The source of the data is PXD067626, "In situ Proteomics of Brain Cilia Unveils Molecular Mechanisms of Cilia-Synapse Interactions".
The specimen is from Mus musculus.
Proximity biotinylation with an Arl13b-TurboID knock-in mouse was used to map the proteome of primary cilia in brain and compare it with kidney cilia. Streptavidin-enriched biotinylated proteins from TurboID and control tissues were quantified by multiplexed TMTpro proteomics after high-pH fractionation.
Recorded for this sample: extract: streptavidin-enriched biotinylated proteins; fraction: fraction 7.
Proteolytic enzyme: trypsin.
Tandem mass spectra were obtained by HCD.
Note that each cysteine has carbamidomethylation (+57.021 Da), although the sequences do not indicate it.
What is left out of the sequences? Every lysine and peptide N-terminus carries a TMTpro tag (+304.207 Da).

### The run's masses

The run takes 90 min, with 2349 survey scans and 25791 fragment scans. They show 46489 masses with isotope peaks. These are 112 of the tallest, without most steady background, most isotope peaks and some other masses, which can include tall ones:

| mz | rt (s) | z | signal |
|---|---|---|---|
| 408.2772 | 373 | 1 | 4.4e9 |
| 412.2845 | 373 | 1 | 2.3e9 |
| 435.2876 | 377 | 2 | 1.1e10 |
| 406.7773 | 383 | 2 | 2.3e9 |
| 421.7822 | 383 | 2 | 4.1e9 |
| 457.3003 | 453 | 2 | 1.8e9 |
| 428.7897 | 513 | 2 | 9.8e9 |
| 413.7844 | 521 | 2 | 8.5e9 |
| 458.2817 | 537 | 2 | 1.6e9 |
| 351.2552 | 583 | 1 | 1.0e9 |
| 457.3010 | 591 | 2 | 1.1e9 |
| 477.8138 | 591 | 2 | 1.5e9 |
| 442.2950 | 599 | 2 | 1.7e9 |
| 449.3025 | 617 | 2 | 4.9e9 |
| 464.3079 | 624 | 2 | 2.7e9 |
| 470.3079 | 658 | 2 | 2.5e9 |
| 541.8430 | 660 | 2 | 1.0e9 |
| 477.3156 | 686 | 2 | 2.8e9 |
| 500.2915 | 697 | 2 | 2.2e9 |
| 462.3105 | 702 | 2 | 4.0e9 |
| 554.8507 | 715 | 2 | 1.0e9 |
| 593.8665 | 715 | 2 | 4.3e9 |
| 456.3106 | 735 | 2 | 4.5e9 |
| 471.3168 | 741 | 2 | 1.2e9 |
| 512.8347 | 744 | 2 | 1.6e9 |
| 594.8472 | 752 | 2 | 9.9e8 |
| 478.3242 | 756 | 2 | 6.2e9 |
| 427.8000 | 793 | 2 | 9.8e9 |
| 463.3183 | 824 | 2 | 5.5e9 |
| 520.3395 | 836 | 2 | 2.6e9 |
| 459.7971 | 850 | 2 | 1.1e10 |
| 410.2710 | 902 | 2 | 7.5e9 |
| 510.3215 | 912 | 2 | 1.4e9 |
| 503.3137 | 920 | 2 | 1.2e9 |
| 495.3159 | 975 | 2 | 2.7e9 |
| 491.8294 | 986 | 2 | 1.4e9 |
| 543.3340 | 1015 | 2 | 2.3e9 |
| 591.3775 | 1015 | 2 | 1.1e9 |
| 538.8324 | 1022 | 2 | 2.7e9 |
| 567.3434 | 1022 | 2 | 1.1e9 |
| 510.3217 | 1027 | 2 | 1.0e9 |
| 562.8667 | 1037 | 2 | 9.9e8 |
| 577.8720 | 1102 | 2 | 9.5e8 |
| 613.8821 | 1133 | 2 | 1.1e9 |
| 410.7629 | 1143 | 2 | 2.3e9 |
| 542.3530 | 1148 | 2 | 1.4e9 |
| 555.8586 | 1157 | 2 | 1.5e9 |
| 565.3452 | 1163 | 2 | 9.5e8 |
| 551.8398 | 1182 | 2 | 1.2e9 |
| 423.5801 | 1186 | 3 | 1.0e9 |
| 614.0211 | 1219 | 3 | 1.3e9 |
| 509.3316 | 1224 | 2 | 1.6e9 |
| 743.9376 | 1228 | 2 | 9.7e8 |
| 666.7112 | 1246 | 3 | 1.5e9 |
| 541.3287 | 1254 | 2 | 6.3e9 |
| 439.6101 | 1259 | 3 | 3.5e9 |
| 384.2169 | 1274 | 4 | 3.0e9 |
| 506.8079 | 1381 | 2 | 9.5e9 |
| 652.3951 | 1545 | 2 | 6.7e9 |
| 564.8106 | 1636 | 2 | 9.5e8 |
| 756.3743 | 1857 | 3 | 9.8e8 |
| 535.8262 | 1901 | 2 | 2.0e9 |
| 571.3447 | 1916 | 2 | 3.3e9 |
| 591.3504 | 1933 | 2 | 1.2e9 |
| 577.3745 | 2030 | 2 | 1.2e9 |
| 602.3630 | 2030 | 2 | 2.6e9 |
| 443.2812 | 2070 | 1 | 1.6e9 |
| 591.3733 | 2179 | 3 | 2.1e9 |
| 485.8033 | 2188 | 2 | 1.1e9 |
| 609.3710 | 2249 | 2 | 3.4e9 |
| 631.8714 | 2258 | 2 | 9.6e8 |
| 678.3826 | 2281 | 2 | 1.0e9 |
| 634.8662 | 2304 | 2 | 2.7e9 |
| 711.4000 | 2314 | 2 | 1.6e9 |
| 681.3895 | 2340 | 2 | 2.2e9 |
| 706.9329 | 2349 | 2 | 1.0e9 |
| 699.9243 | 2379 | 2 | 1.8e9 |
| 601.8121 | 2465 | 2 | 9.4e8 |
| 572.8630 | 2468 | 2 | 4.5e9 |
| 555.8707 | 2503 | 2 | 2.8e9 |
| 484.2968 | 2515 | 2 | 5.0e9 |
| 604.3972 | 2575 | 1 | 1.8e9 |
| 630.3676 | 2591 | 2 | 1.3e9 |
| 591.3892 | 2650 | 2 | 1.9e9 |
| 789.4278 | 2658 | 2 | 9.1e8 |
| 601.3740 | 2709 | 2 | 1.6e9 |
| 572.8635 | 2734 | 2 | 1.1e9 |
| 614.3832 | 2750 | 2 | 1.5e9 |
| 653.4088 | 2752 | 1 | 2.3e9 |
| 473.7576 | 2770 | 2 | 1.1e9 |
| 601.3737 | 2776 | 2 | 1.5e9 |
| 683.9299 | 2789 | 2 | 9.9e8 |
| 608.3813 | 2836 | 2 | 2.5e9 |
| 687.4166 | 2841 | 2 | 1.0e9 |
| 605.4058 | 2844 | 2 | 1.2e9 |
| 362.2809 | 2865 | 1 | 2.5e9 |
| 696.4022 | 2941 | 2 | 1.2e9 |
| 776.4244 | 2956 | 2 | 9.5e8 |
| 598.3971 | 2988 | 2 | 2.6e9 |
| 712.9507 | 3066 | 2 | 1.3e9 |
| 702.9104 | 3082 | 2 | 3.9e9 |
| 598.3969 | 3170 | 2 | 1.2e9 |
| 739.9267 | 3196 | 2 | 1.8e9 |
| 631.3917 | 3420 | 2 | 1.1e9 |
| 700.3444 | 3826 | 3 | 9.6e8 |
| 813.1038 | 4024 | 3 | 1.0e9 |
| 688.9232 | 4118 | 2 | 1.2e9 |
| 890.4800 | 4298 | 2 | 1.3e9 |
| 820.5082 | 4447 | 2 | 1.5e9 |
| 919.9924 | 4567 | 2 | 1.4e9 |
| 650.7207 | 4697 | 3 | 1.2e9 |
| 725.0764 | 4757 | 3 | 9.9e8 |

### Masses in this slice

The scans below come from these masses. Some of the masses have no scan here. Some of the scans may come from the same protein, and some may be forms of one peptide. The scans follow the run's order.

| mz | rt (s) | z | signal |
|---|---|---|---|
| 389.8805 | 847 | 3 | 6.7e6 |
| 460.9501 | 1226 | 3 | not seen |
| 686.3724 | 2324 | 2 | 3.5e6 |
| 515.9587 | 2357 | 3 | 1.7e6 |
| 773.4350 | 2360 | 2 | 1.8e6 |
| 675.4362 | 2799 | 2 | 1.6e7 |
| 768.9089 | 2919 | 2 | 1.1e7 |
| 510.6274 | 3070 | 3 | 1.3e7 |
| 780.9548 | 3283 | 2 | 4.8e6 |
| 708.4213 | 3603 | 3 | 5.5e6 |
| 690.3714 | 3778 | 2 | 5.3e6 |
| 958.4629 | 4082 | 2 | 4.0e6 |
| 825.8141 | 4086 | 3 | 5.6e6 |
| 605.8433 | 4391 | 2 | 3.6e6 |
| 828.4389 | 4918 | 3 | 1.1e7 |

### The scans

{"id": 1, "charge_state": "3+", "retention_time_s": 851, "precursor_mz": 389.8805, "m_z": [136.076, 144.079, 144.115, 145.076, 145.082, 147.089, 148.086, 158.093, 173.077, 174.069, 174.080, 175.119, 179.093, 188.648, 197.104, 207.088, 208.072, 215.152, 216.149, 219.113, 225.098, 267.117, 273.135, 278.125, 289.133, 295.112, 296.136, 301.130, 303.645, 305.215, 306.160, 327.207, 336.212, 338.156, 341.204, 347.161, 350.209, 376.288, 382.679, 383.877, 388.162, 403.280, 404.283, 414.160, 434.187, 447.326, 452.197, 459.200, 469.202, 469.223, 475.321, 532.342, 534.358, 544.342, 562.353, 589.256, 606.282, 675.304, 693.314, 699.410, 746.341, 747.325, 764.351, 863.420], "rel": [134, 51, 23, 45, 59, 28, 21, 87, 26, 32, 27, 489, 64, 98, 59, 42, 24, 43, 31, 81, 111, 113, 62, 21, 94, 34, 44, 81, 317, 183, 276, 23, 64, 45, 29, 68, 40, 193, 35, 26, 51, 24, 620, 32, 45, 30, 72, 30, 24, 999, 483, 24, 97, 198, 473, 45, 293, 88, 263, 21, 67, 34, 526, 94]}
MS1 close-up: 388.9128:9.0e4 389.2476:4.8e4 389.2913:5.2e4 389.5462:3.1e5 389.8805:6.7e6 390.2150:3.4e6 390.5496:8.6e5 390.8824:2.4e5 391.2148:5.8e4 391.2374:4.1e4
Labelled peaks: y1 (175.12) | y2 (306.16) | y3 (469.22) | y4 (606.28) | y4(2+) (303.65) | y5 (693.31) | y5(2+) (347.16) | y6 (764.35) | y6(2+) (382.68) | b1 (404.28) | b2 (475.32) | b3 (562.35) | b4 (699.41) | b4(2+) (350.21) | y1-NH3 (158.09) | y2-NH3 (289.13) | y3-NH3 (452.20) | y4-NH3 (589.26) | y5-H2O (675.30) | y5-H2O(2+) (338.16) | y6-H2O (746.34) | y6-NH3 (747.33) | b3-H2O (544.34) | b4-H2O(2+) (341.20) | a1 (376.29) | a2 (447.33) | a3 (534.36) | p-H2O(3+) (383.88) | int SH-CO (197.10) | int SH-H2O (207.09) | int SH (225.10) | int YM-CO (267.12) | int HY-CO (273.14) | int ASH-H2O (278.13) | int YM (295.11) | int ASH (296.14) | int HY (301.13) | int SHY (388.16) | int ASHY (459.20) | imm. Y (136.08) | cleaved tag (305.22)
Proposed sequence: VASHYMR (confidence 99%)
From: Peripheral plasma membrane protein CASK (Cask, O70589)

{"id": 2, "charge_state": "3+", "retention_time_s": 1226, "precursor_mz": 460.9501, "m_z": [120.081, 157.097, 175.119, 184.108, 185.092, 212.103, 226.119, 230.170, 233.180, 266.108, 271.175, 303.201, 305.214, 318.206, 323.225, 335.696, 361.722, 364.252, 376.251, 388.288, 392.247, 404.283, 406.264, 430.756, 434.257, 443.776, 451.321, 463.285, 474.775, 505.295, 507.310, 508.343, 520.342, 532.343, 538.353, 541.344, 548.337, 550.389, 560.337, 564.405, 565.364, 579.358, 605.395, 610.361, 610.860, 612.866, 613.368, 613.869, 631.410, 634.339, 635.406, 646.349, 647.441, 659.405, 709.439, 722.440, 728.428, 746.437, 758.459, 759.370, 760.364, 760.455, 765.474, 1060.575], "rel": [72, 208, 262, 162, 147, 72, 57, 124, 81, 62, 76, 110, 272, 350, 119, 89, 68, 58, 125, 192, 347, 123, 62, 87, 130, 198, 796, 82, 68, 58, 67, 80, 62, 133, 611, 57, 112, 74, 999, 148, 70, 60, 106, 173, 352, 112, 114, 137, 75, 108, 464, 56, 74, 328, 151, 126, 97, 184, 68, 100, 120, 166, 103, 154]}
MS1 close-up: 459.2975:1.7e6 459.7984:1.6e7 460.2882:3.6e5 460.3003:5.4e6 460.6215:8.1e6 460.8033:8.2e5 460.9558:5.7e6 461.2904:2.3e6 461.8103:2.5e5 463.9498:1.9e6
Labelled peaks: y1 (451.32) | y2 (538.35) | y3 (635.41) | y3(2+) (318.21) | y4 (722.44) | y4(2+) (361.72) | b1 (392.25) | b3 (560.34) | b4 (659.41) | b5 (746.44) | y2-H2O (520.34) | b5-H2O (728.43) | a1 (364.25) | a3 (532.34) | a4 (631.41) | int SP-CO (157.10) | int SP (185.09) | cleaved tag (305.21)
Proposed sequence: SPAVSPSK (confidence 98%)
From: Beta-adducin (Add2, Q9QYB8)

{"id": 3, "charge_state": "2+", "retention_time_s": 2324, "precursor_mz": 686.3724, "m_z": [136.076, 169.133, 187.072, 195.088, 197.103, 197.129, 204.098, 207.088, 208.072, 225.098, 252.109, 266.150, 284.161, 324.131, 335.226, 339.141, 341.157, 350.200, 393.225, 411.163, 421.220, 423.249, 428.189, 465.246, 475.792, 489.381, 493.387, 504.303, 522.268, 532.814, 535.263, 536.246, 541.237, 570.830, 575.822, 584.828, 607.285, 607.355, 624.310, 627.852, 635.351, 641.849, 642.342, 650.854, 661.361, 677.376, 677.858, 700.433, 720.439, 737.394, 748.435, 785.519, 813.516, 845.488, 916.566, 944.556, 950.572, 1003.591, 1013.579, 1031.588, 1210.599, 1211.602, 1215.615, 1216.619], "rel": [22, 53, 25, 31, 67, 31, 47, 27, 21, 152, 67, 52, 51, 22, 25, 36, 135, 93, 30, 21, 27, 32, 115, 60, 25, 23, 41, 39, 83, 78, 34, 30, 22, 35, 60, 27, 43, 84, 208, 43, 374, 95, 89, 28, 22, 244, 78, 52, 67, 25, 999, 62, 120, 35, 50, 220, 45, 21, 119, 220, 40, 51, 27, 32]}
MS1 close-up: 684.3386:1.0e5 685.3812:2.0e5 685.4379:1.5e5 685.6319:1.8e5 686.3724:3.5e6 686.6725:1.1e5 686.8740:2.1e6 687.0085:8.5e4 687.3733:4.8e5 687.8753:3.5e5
Labelled peaks: y2 (204.10) | y3 (341.16) | y4 (428.19) | y6 (624.31) | y7 (737.39) | b1 (465.25) | b2 (522.27) | b3 (635.35) | b4 (748.44) | b5 (845.49) | b6 (944.56) | b7 (1031.59) | b8(2+) (584.83) | b9(2+) (641.85) | y2-NH3 (187.07) | y3-NH3 (324.13) | y4-NH3 (411.16) | y6-NH3 (607.29) | b7-H2O (1013.58) | b8-H2O(2+) (575.82) | a3 (607.36) | a4 (720.44) | a6 (916.57) | a7 (1003.59) | p-NH3(2+) (677.86) | int PV-CO (169.13) | int SH-CO (197.10) | int PV (197.13) | int SH-H2O (207.09) | int SH (225.10) | int HN (252.11) | int PVS-H2O (266.15) | int PVS (284.16) | int SHN (339.14) | int PVSH (421.22) | int PVSHN (535.26)
Proposed sequence: CGLLPVSHNA (confidence 99%)
From: Beta-adducin (Add2, Q9QYB8)

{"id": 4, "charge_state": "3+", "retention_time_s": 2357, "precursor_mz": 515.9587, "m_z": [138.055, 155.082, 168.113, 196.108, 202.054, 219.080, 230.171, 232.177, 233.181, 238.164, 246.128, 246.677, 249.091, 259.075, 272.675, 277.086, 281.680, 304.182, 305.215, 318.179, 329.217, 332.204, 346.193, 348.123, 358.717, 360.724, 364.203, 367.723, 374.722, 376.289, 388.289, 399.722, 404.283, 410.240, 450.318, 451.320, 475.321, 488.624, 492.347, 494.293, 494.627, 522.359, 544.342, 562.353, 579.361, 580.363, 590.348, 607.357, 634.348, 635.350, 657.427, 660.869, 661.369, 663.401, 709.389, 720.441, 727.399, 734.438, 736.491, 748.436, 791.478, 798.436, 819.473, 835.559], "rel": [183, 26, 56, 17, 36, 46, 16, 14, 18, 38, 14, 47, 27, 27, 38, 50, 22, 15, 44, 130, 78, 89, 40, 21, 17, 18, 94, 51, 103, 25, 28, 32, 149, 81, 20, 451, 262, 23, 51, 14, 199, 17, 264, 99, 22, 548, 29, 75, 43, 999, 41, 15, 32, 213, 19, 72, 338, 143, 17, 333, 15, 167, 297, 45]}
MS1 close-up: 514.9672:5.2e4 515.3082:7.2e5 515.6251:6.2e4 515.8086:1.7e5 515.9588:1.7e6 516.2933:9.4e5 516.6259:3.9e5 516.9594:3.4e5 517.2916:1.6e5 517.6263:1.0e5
Labelled peaks: y1 (451.32) | y2 (580.36) | y3 (727.40) | y3(2+) (364.20) | y4 (798.44) | y4(2+) (399.72) | b1 (404.28) | b2 (475.32) | b3 (635.35) | b4 (748.44) | b5 (819.47) | y2-H2O (562.35) | y2-H2O(2+) (281.68) | y3-CH4SO (663.40) | y3-H2O (709.39) | y3-CH4SO(2+) (332.20) | y4-CH4SO (734.44) | y4-CH4SO(2+) (367.72) | a1 (376.29) | a3 (607.36) | a4 (720.44) | a5 (791.48) | p-CH4SO(3+) (494.63) | int AM[+15.9949] (219.08) | int M[+15.9949]E-CO (249.09) | int M[+15.9949]E-H2O (259.08) | int M[+15.9949]E (277.09) | int AM[+15.9949]E (348.12) | cleaved tag (305.22)
Proposed sequence: VACIAM[+15.9949]EK (confidence 99%)
From: Peripheral plasma membrane protein CASK (Cask, O70589)

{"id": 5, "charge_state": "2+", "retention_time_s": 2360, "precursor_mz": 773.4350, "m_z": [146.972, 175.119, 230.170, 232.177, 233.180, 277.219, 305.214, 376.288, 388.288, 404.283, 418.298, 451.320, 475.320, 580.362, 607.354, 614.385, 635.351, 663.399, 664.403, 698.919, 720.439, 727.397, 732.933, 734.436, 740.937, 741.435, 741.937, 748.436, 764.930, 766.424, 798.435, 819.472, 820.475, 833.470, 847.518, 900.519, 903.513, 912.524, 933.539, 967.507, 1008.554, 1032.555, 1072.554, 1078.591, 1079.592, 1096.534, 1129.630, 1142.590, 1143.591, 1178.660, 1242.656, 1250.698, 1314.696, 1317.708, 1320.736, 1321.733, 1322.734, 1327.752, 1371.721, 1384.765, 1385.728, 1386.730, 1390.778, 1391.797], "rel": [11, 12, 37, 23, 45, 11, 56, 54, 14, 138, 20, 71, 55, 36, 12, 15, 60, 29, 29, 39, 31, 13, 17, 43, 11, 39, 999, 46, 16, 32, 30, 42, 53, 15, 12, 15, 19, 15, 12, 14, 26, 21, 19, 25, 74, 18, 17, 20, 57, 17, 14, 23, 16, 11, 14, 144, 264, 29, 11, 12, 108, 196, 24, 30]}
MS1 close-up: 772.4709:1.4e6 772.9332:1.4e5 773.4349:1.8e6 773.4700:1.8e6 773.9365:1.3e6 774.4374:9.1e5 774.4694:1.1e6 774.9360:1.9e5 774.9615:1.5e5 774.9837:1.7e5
Same neutral mass as scan 4, at another charge and at about the same time. The peaks in common include that scan's b2, b3, b4, b5, y1, y2, y3 and y4.
Labelled peaks: y1 (451.32) | y2 (580.36) | y3 (727.40) | y4 (798.44) | y7 (1142.59) | b1 (404.28) | b2 (475.32) | b3 (635.35) | b4 (748.44) | b5 (819.47) | y3-CH4SO (663.40) | y4-CH4SO (734.44) | y5-CH4SO (847.52) | y7-CH4SO (1078.59) | a1 (376.29) | a3 (607.35) | a4 (720.44) | p-CH4SO(2+) (741.44) | p-NH3(2+) (764.93) | cleaved tag (305.21)
Proposed sequence: VACIAM[+15.9949]EK (confidence 99%)
From: Peripheral plasma membrane protein CASK (Cask, O70589)

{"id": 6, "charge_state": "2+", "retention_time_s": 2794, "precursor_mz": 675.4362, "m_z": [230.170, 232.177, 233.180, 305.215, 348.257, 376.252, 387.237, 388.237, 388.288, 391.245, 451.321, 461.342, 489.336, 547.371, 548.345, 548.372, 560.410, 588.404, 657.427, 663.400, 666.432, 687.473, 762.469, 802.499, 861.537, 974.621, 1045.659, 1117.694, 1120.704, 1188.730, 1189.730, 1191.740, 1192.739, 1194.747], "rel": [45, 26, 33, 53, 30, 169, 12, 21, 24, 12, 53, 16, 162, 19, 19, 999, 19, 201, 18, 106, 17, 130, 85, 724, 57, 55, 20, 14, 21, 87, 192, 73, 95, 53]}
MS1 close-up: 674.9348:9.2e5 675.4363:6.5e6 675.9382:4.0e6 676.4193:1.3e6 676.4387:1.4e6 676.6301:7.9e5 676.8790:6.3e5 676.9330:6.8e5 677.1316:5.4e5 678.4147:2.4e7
Labelled peaks: y1 (451.32) | y2 (548.37) | y3 (663.40) | y4 (762.47) | y5 (861.54) | y6 (974.62) | b1 (376.25) | b2 (489.34) | b3 (588.40) | b4 (687.47) | b5 (802.50) | a1 (348.26) | a2 (461.34) | a3 (560.41) | p-H2O(2+) (666.43) | cleaved tag (305.22)
Proposed sequence: ALVVDPK (confidence 99%)
From: EH domain-containing protein 3 (Ehd3, Q9QXY6) (or a close relative)

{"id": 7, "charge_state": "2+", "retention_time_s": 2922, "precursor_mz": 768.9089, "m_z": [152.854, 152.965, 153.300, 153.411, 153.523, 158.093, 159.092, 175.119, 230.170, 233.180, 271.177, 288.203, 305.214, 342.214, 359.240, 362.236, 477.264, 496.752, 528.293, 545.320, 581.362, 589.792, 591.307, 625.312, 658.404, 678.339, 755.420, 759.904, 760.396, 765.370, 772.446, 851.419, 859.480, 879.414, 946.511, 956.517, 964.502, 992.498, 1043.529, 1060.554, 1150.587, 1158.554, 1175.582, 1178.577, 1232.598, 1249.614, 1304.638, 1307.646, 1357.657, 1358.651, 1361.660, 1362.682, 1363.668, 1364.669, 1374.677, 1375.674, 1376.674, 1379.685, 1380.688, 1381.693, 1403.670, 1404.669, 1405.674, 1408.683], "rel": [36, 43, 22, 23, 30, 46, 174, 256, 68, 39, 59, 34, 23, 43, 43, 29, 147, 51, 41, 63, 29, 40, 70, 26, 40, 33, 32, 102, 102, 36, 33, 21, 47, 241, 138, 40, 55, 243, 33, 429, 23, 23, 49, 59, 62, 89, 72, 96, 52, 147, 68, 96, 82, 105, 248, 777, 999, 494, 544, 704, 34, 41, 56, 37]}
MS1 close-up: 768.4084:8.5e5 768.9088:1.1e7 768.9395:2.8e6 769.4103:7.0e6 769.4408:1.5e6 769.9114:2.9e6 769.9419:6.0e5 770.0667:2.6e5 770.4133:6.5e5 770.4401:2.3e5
Labelled peaks: y1 (175.12) | y2 (288.20) | y3 (359.24) | y4 (545.32) | y5 (658.40) | y6 (772.45) | y7 (859.48) | y8 (946.51) | y9 (1060.55) | y10 (1175.58) | b1 (362.24) | b2 (477.26) | b3 (591.31) | b4 (678.34) | b5 (765.37) | b6 (879.41) | b7 (992.50) | b8 (1178.58) | b9 (1249.61) | y1-NH3 (158.09) | y2-NH3 (271.18) | y3-NH3 (342.21) | y4-NH3 (528.29) | y6-NH3 (755.42) | y9-NH3 (1043.53) | y10-NH3 (1158.55) | b9-NH3 (1232.60) | a6 (851.42) | a7 (964.50) | a8 (1150.59) | p-H2O(2+) (759.90) | p-NH3(2+) (760.40) | imm. W (159.09) | cleaved tag (305.21)
Proposed sequence: GN[+0.9840]NSSNIWALR (confidence 99%)
From: Beta-adducin (Add2, Q9QYB8)

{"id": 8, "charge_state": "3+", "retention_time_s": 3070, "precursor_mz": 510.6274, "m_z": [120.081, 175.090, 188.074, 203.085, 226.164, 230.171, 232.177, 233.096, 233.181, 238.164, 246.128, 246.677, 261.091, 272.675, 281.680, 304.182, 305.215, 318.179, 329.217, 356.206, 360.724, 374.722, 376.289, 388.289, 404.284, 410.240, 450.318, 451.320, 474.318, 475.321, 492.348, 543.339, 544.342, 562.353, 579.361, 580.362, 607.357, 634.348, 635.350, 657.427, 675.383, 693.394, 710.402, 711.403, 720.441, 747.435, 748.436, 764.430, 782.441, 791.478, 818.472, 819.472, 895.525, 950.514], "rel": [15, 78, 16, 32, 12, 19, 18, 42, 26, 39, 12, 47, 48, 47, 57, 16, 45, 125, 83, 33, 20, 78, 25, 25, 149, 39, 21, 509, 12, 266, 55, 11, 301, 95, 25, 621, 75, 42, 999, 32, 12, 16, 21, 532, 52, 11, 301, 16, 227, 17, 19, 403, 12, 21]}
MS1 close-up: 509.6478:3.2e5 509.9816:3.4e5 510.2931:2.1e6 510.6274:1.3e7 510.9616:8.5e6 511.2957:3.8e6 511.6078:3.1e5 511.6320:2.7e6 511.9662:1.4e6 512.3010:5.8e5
Compared with scan 4, the neutral mass is about 15.99 Da lighter. Recurring here: scan 4's b1, b2, b3, b4, b5, y1 and y2. Moved by the same mass, divided by the ion's charge: that scan's y3 to 711.40, y3(2+) to 356.21, y4 to 782.44.
Labelled peaks: y1 (451.32) | y1(2+) (226.16) | y2 (580.36) | y3 (711.40) | y3(2+) (356.21) | y4 (782.44) | y5 (895.53) | b1 (404.28) | b2 (475.32) | b3 (635.35) | b4 (748.44) | b5 (819.47) | b6 (950.51) | y2-H2O (562.35) | y2-H2O(2+) (281.68) | y3-H2O (693.39) | y4-H2O (764.43) | a1 (376.29) | a3 (607.36) | a4 (720.44) | a5 (791.48) | int AM-CO (175.09) | int AM (203.09) | int ME-CO (233.10) | int ME (261.09) | cleaved tag (305.22)
Proposed sequence: VACIAMEK (confidence 99%)
From: Peripheral plasma membrane protein CASK (Cask, O70589)

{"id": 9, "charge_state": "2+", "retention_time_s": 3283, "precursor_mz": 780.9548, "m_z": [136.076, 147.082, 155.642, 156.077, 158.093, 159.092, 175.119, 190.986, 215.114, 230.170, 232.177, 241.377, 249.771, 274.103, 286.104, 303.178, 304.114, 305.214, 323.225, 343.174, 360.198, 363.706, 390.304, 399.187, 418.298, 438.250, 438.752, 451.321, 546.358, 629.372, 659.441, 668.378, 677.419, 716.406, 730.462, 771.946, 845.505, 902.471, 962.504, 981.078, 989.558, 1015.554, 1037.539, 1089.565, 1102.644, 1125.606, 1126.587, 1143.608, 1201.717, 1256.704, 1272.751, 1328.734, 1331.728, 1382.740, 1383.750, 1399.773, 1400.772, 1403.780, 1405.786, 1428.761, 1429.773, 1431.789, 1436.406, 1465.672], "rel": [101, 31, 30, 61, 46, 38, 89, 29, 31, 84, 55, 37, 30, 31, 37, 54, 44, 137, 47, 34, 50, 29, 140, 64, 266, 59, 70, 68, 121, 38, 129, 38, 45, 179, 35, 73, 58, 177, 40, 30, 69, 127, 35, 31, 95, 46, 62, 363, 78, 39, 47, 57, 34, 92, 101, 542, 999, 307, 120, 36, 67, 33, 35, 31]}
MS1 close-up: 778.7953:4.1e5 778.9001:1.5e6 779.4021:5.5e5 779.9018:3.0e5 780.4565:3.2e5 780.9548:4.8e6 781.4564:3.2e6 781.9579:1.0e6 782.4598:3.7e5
Labelled peaks: y1 (175.12) | y4 (360.20) | y7 (629.37) | y8 (716.41) | y10 (902.47) | y11 (1015.55) | y12 (1143.61) | b1 (418.30) | b2 (546.36) | b3 (659.44) | b5 (845.51) | b7 (989.56) | b8 (1102.64) | b9 (1201.72) | b10 (1272.75) | y1-NH3 (158.09) | y2-NH3 (215.11) | y4-NH3 (343.17) | y12-H2O (1125.61) | y12-NH3 (1126.59) | a1 (390.30) | p-H2O(2+) (771.95) | int GES (274.10) | cleaved tag (305.21)
Proposed sequence: IQLGESGLVAGGR (confidence 99%)
From: Peripheral plasma membrane protein CASK (Cask, O70589)

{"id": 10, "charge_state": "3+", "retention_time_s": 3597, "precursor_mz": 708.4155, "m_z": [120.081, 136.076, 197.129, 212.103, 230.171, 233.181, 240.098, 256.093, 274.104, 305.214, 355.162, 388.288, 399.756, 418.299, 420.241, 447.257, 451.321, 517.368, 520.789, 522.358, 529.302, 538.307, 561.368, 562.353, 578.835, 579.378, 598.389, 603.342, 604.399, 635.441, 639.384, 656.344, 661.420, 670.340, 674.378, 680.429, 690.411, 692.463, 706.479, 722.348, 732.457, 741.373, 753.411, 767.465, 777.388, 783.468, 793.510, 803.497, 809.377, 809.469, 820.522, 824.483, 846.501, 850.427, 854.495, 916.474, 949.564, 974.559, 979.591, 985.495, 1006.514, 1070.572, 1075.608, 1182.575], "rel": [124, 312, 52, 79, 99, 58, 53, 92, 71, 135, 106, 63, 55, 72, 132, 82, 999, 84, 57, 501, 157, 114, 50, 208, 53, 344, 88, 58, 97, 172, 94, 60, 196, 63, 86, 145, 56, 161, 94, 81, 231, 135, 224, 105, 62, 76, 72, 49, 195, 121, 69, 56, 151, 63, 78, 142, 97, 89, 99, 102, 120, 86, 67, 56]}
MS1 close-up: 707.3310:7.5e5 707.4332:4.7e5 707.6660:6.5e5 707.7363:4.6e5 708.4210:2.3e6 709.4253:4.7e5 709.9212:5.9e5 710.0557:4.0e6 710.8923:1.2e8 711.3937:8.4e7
Labelled peaks: y1 (451.32) | y2 (579.38) | y3 (692.46) | y4 (820.52) | y5 (949.56) | b3 (562.35) | b4 (661.42) | b5 (732.46) | b6 (846.50) | b7 (974.56) | b8 (1075.61) | y2-H2O (561.37) | y4-NH3 (803.50) | cleaved tag (305.21)
Proposed sequence: GISVANQTVEQLQK (confidence 99%)
From: Peripheral plasma membrane protein CASK (Cask, O70589)

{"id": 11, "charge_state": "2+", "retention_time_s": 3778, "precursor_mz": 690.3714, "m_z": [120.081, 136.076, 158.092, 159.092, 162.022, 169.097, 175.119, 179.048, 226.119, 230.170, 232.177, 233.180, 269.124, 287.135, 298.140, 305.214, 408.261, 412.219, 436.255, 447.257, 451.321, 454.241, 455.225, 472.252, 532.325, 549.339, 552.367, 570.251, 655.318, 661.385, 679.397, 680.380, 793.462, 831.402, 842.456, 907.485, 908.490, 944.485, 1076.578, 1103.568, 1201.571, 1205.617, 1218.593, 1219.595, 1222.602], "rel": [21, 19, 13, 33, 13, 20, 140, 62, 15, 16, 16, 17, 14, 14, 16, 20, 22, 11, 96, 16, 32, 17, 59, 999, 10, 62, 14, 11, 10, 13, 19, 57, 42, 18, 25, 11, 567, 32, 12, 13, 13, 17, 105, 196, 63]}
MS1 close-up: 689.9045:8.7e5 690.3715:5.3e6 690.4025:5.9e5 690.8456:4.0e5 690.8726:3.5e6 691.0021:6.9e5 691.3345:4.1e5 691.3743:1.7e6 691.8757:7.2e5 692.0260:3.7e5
Labelled peaks: y1 (175.12) | y4 (472.25) | y7 (831.40) | y8 (944.49) | b1 (436.26) | b2 (549.34) | b3 (680.38) | b4 (793.46) | b5 (908.49) | b7 (1076.58) | b8 (1205.62) | y1-NH3 (158.09) | y2-NH3 (287.14) | y4-H2O (454.24) | y4-NH3 (455.23) | y5-NH3 (570.25) | a1 (408.26) | int PA (169.10) | int PAE (298.14) | cleaved tag (305.21)
Proposed sequence: MLMLDPAER (confidence 99%)
From: Peripheral plasma membrane protein CASK (Cask, O70589)

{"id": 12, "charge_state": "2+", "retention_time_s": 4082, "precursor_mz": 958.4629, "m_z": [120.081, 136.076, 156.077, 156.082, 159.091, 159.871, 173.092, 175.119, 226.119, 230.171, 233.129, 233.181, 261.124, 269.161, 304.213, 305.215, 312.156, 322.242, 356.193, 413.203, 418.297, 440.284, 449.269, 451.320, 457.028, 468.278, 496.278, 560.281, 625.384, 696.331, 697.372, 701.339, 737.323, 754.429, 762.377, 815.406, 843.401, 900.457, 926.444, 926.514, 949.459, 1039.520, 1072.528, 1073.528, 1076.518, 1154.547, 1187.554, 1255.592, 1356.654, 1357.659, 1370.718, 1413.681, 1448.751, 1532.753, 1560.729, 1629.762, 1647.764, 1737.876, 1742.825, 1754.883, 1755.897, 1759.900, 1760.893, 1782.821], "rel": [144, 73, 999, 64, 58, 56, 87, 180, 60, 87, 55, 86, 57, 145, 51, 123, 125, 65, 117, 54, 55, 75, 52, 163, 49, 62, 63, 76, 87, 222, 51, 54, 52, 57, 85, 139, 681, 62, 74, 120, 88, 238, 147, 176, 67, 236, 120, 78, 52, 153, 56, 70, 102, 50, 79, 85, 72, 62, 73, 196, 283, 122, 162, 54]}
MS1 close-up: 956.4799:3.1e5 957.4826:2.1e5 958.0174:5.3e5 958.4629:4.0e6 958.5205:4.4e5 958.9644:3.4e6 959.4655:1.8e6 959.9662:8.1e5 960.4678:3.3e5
Labelled peaks: y1 (156.08) | y2 (269.16) | y3 (356.19) | y5 (560.28) | y7 (762.38) | y10 (1073.53) | b2 (449.27) | b4 (696.33) | b5 (843.40) | b7 (1039.52) | b8 (1154.55) | b9 (1255.59) | b10 (1356.65) | b12 (1560.73) | b13 (1647.76) | b13-H2O (1629.76) | b14-H2O (1742.83) | a5 (815.41) | p-H2O(2+) (949.46) | int PVD (312.16) | int PVDT (413.20) | imm. F (120.08) | cleaved tag (305.22)
Proposed sequence: GSSCFPVDTTGFSLH (confidence 99%)
From: Beta-adducin (Add2, Q9QYB8)

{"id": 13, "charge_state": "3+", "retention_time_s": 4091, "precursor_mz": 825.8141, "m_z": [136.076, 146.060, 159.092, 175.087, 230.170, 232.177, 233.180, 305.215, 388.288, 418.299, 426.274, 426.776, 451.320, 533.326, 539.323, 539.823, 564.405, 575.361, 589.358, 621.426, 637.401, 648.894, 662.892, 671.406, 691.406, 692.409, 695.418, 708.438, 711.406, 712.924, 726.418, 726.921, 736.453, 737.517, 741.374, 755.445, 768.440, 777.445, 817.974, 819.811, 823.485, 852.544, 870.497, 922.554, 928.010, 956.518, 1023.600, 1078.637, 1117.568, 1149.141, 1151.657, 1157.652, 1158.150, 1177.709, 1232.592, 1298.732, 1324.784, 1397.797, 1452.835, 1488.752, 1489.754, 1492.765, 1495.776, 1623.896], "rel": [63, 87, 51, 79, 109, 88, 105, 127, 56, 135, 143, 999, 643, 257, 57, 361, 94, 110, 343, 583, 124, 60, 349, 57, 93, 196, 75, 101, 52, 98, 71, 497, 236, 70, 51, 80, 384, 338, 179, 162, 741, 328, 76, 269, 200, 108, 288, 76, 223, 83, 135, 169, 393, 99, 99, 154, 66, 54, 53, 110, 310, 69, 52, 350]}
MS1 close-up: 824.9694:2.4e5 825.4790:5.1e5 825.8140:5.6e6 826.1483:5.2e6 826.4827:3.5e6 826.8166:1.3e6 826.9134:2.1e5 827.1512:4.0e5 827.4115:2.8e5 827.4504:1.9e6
Labelled peaks: y1 (451.32) | y2 (564.41) | y3 (621.43) | y4 (736.45) | y5 (823.49) | y6 (922.55) | y7 (1023.60) | y8 (1151.66) | y9 (1298.73) | y10 (1397.80) | y12 (1623.90) | b1 (737.52) | b2 (852.54) | b2(2+) (426.78) | b4 (1078.64) | b4(2+) (539.82) | b5 (1177.71) | b5(2+) (589.36) | b6 (1324.78) | b6(2+) (662.89) | b7 (1452.84) | b7(2+) (726.92) | b8(2+) (777.45) | b10(2+) (870.50) | b11(2+) (928.01) | b12(2+) (956.52) | b8-H2O(2+) (768.44) | b9-H2O(2+) (817.97) | p-H2O(3+) (819.81) | cleaved tag (305.22)
Proposed sequence: KDPEVFQTVSDGLK (confidence 99%)
From: EH domain-containing protein 3 (Ehd3, Q9QXY6)

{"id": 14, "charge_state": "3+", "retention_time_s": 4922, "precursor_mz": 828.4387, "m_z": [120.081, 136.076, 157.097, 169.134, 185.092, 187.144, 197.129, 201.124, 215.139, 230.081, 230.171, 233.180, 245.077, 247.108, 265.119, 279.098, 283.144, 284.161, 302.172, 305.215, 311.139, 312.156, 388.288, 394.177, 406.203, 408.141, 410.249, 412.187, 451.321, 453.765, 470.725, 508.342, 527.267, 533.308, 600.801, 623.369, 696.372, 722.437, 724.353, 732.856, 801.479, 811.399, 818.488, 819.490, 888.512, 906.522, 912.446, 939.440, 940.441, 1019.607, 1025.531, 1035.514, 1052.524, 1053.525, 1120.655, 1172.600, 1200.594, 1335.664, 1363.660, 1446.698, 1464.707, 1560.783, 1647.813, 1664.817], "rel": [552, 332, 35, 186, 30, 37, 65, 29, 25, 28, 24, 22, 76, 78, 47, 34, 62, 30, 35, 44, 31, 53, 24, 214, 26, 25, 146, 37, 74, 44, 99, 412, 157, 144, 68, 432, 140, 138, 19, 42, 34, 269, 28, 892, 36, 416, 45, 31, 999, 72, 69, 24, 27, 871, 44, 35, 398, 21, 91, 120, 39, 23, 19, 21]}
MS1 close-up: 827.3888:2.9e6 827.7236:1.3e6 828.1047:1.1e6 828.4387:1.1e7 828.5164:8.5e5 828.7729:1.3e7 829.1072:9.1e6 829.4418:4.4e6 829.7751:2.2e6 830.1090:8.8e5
Labelled peaks: y1 (451.32) | y2 (508.34) | y3 (623.37) | y4 (722.44) | y5 (819.49) | y5(2+) (410.25) | y6 (906.52) | y6(2+) (453.77) | y7 (1019.61) | y8 (1120.66) | b2 (533.31) | b3 (696.37) | b4 (811.40) | b5 (940.44) | b6 (1053.53) | b7 (1200.59) | b8 (1363.66) | b9 (1464.71) | b11 (1664.82) | y5-H2O (801.48) | y6-H2O (888.51) | b6-H2O (1035.51) | b9-H2O (1446.70) | a5 (912.45) | a6 (1025.53) | a7 (1172.60) | a8 (1335.66) | int SP-CO (157.10) | int PV-CO (169.13) | int SP (185.09) | int TL-CO (187.14) | int PV (197.13) | int LS (201.12) | int TL (215.14) | int DE (245.08) | int YT-H2O (247.11) | int YT (265.12) | int YD (279.10) | int FY-CO (283.14) | int SPV (284.16) | int TLS (302.17) | int FY (311.14) | int PVD (312.16) | int FYT-H2O (394.18) | int YDE (408.14) | int FYT (412.19) | imm. F (120.08) | imm. Y (136.08) | cleaved tag (305.22)
Proposed sequence: PMYDEIFYTLSPVDGK (confidence 99%)
From: EH domain-containing protein 3 (Ehd3, Q9QXY6)

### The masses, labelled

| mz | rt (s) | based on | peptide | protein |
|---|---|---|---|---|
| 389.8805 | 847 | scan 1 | VASHYMR | Cask |
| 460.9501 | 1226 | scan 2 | SPAVSPSK | Add2 |
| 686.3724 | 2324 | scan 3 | CGLLPVSHNA | Add2 |
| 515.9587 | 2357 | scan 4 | VACIAM[+15.9949]EK | Cask |
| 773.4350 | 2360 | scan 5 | VACIAM[+15.9949]EK | Cask |
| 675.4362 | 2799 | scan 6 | ALVVDPK | Ehd3 (or a close relative) |
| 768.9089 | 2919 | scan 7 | GN[+0.9840]NSSNIWALR | Add2 |
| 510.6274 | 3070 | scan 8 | VACIAMEK | Cask |
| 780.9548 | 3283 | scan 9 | IQLGESGLVAGGR | Cask |
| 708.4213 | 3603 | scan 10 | GISVANQTVEQLQK | Cask |
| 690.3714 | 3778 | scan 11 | MLMLDPAER | Cask |
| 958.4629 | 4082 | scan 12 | GSSCFPVDTTGFSLH | Add2 |
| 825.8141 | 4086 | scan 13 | KDPEVFQTVSDGLK | Ehd3 |
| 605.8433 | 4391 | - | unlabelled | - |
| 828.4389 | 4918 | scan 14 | PMYDEIFYTLSPVDGK | Ehd3 |

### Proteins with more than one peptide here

- Scans 1, 4, 5, 8, 9, 10 and 11: 5 peptides of Peripheral plasma membrane protein CASK (Cask, O70589). These scans cover residues 117-123, 167-179, 256-264, 541-554 and 682-689 of its 926 residues.
- Scans 2, 3, 7 and 12: 4 peptides of Beta-adducin (Add2, Q9QYB8). These scans cover residues 78-88, 198-212, 241-250 and 614-621 of its 725 residues.
- Scans 6, 13 and 14: 3 peptides of EH domain-containing protein 3 (Ehd3, Q9QXY6). These scans cover residues 13-26, 113-119 and 446-461 of its 535 residues. 1 of the peptides could also come from a close relative.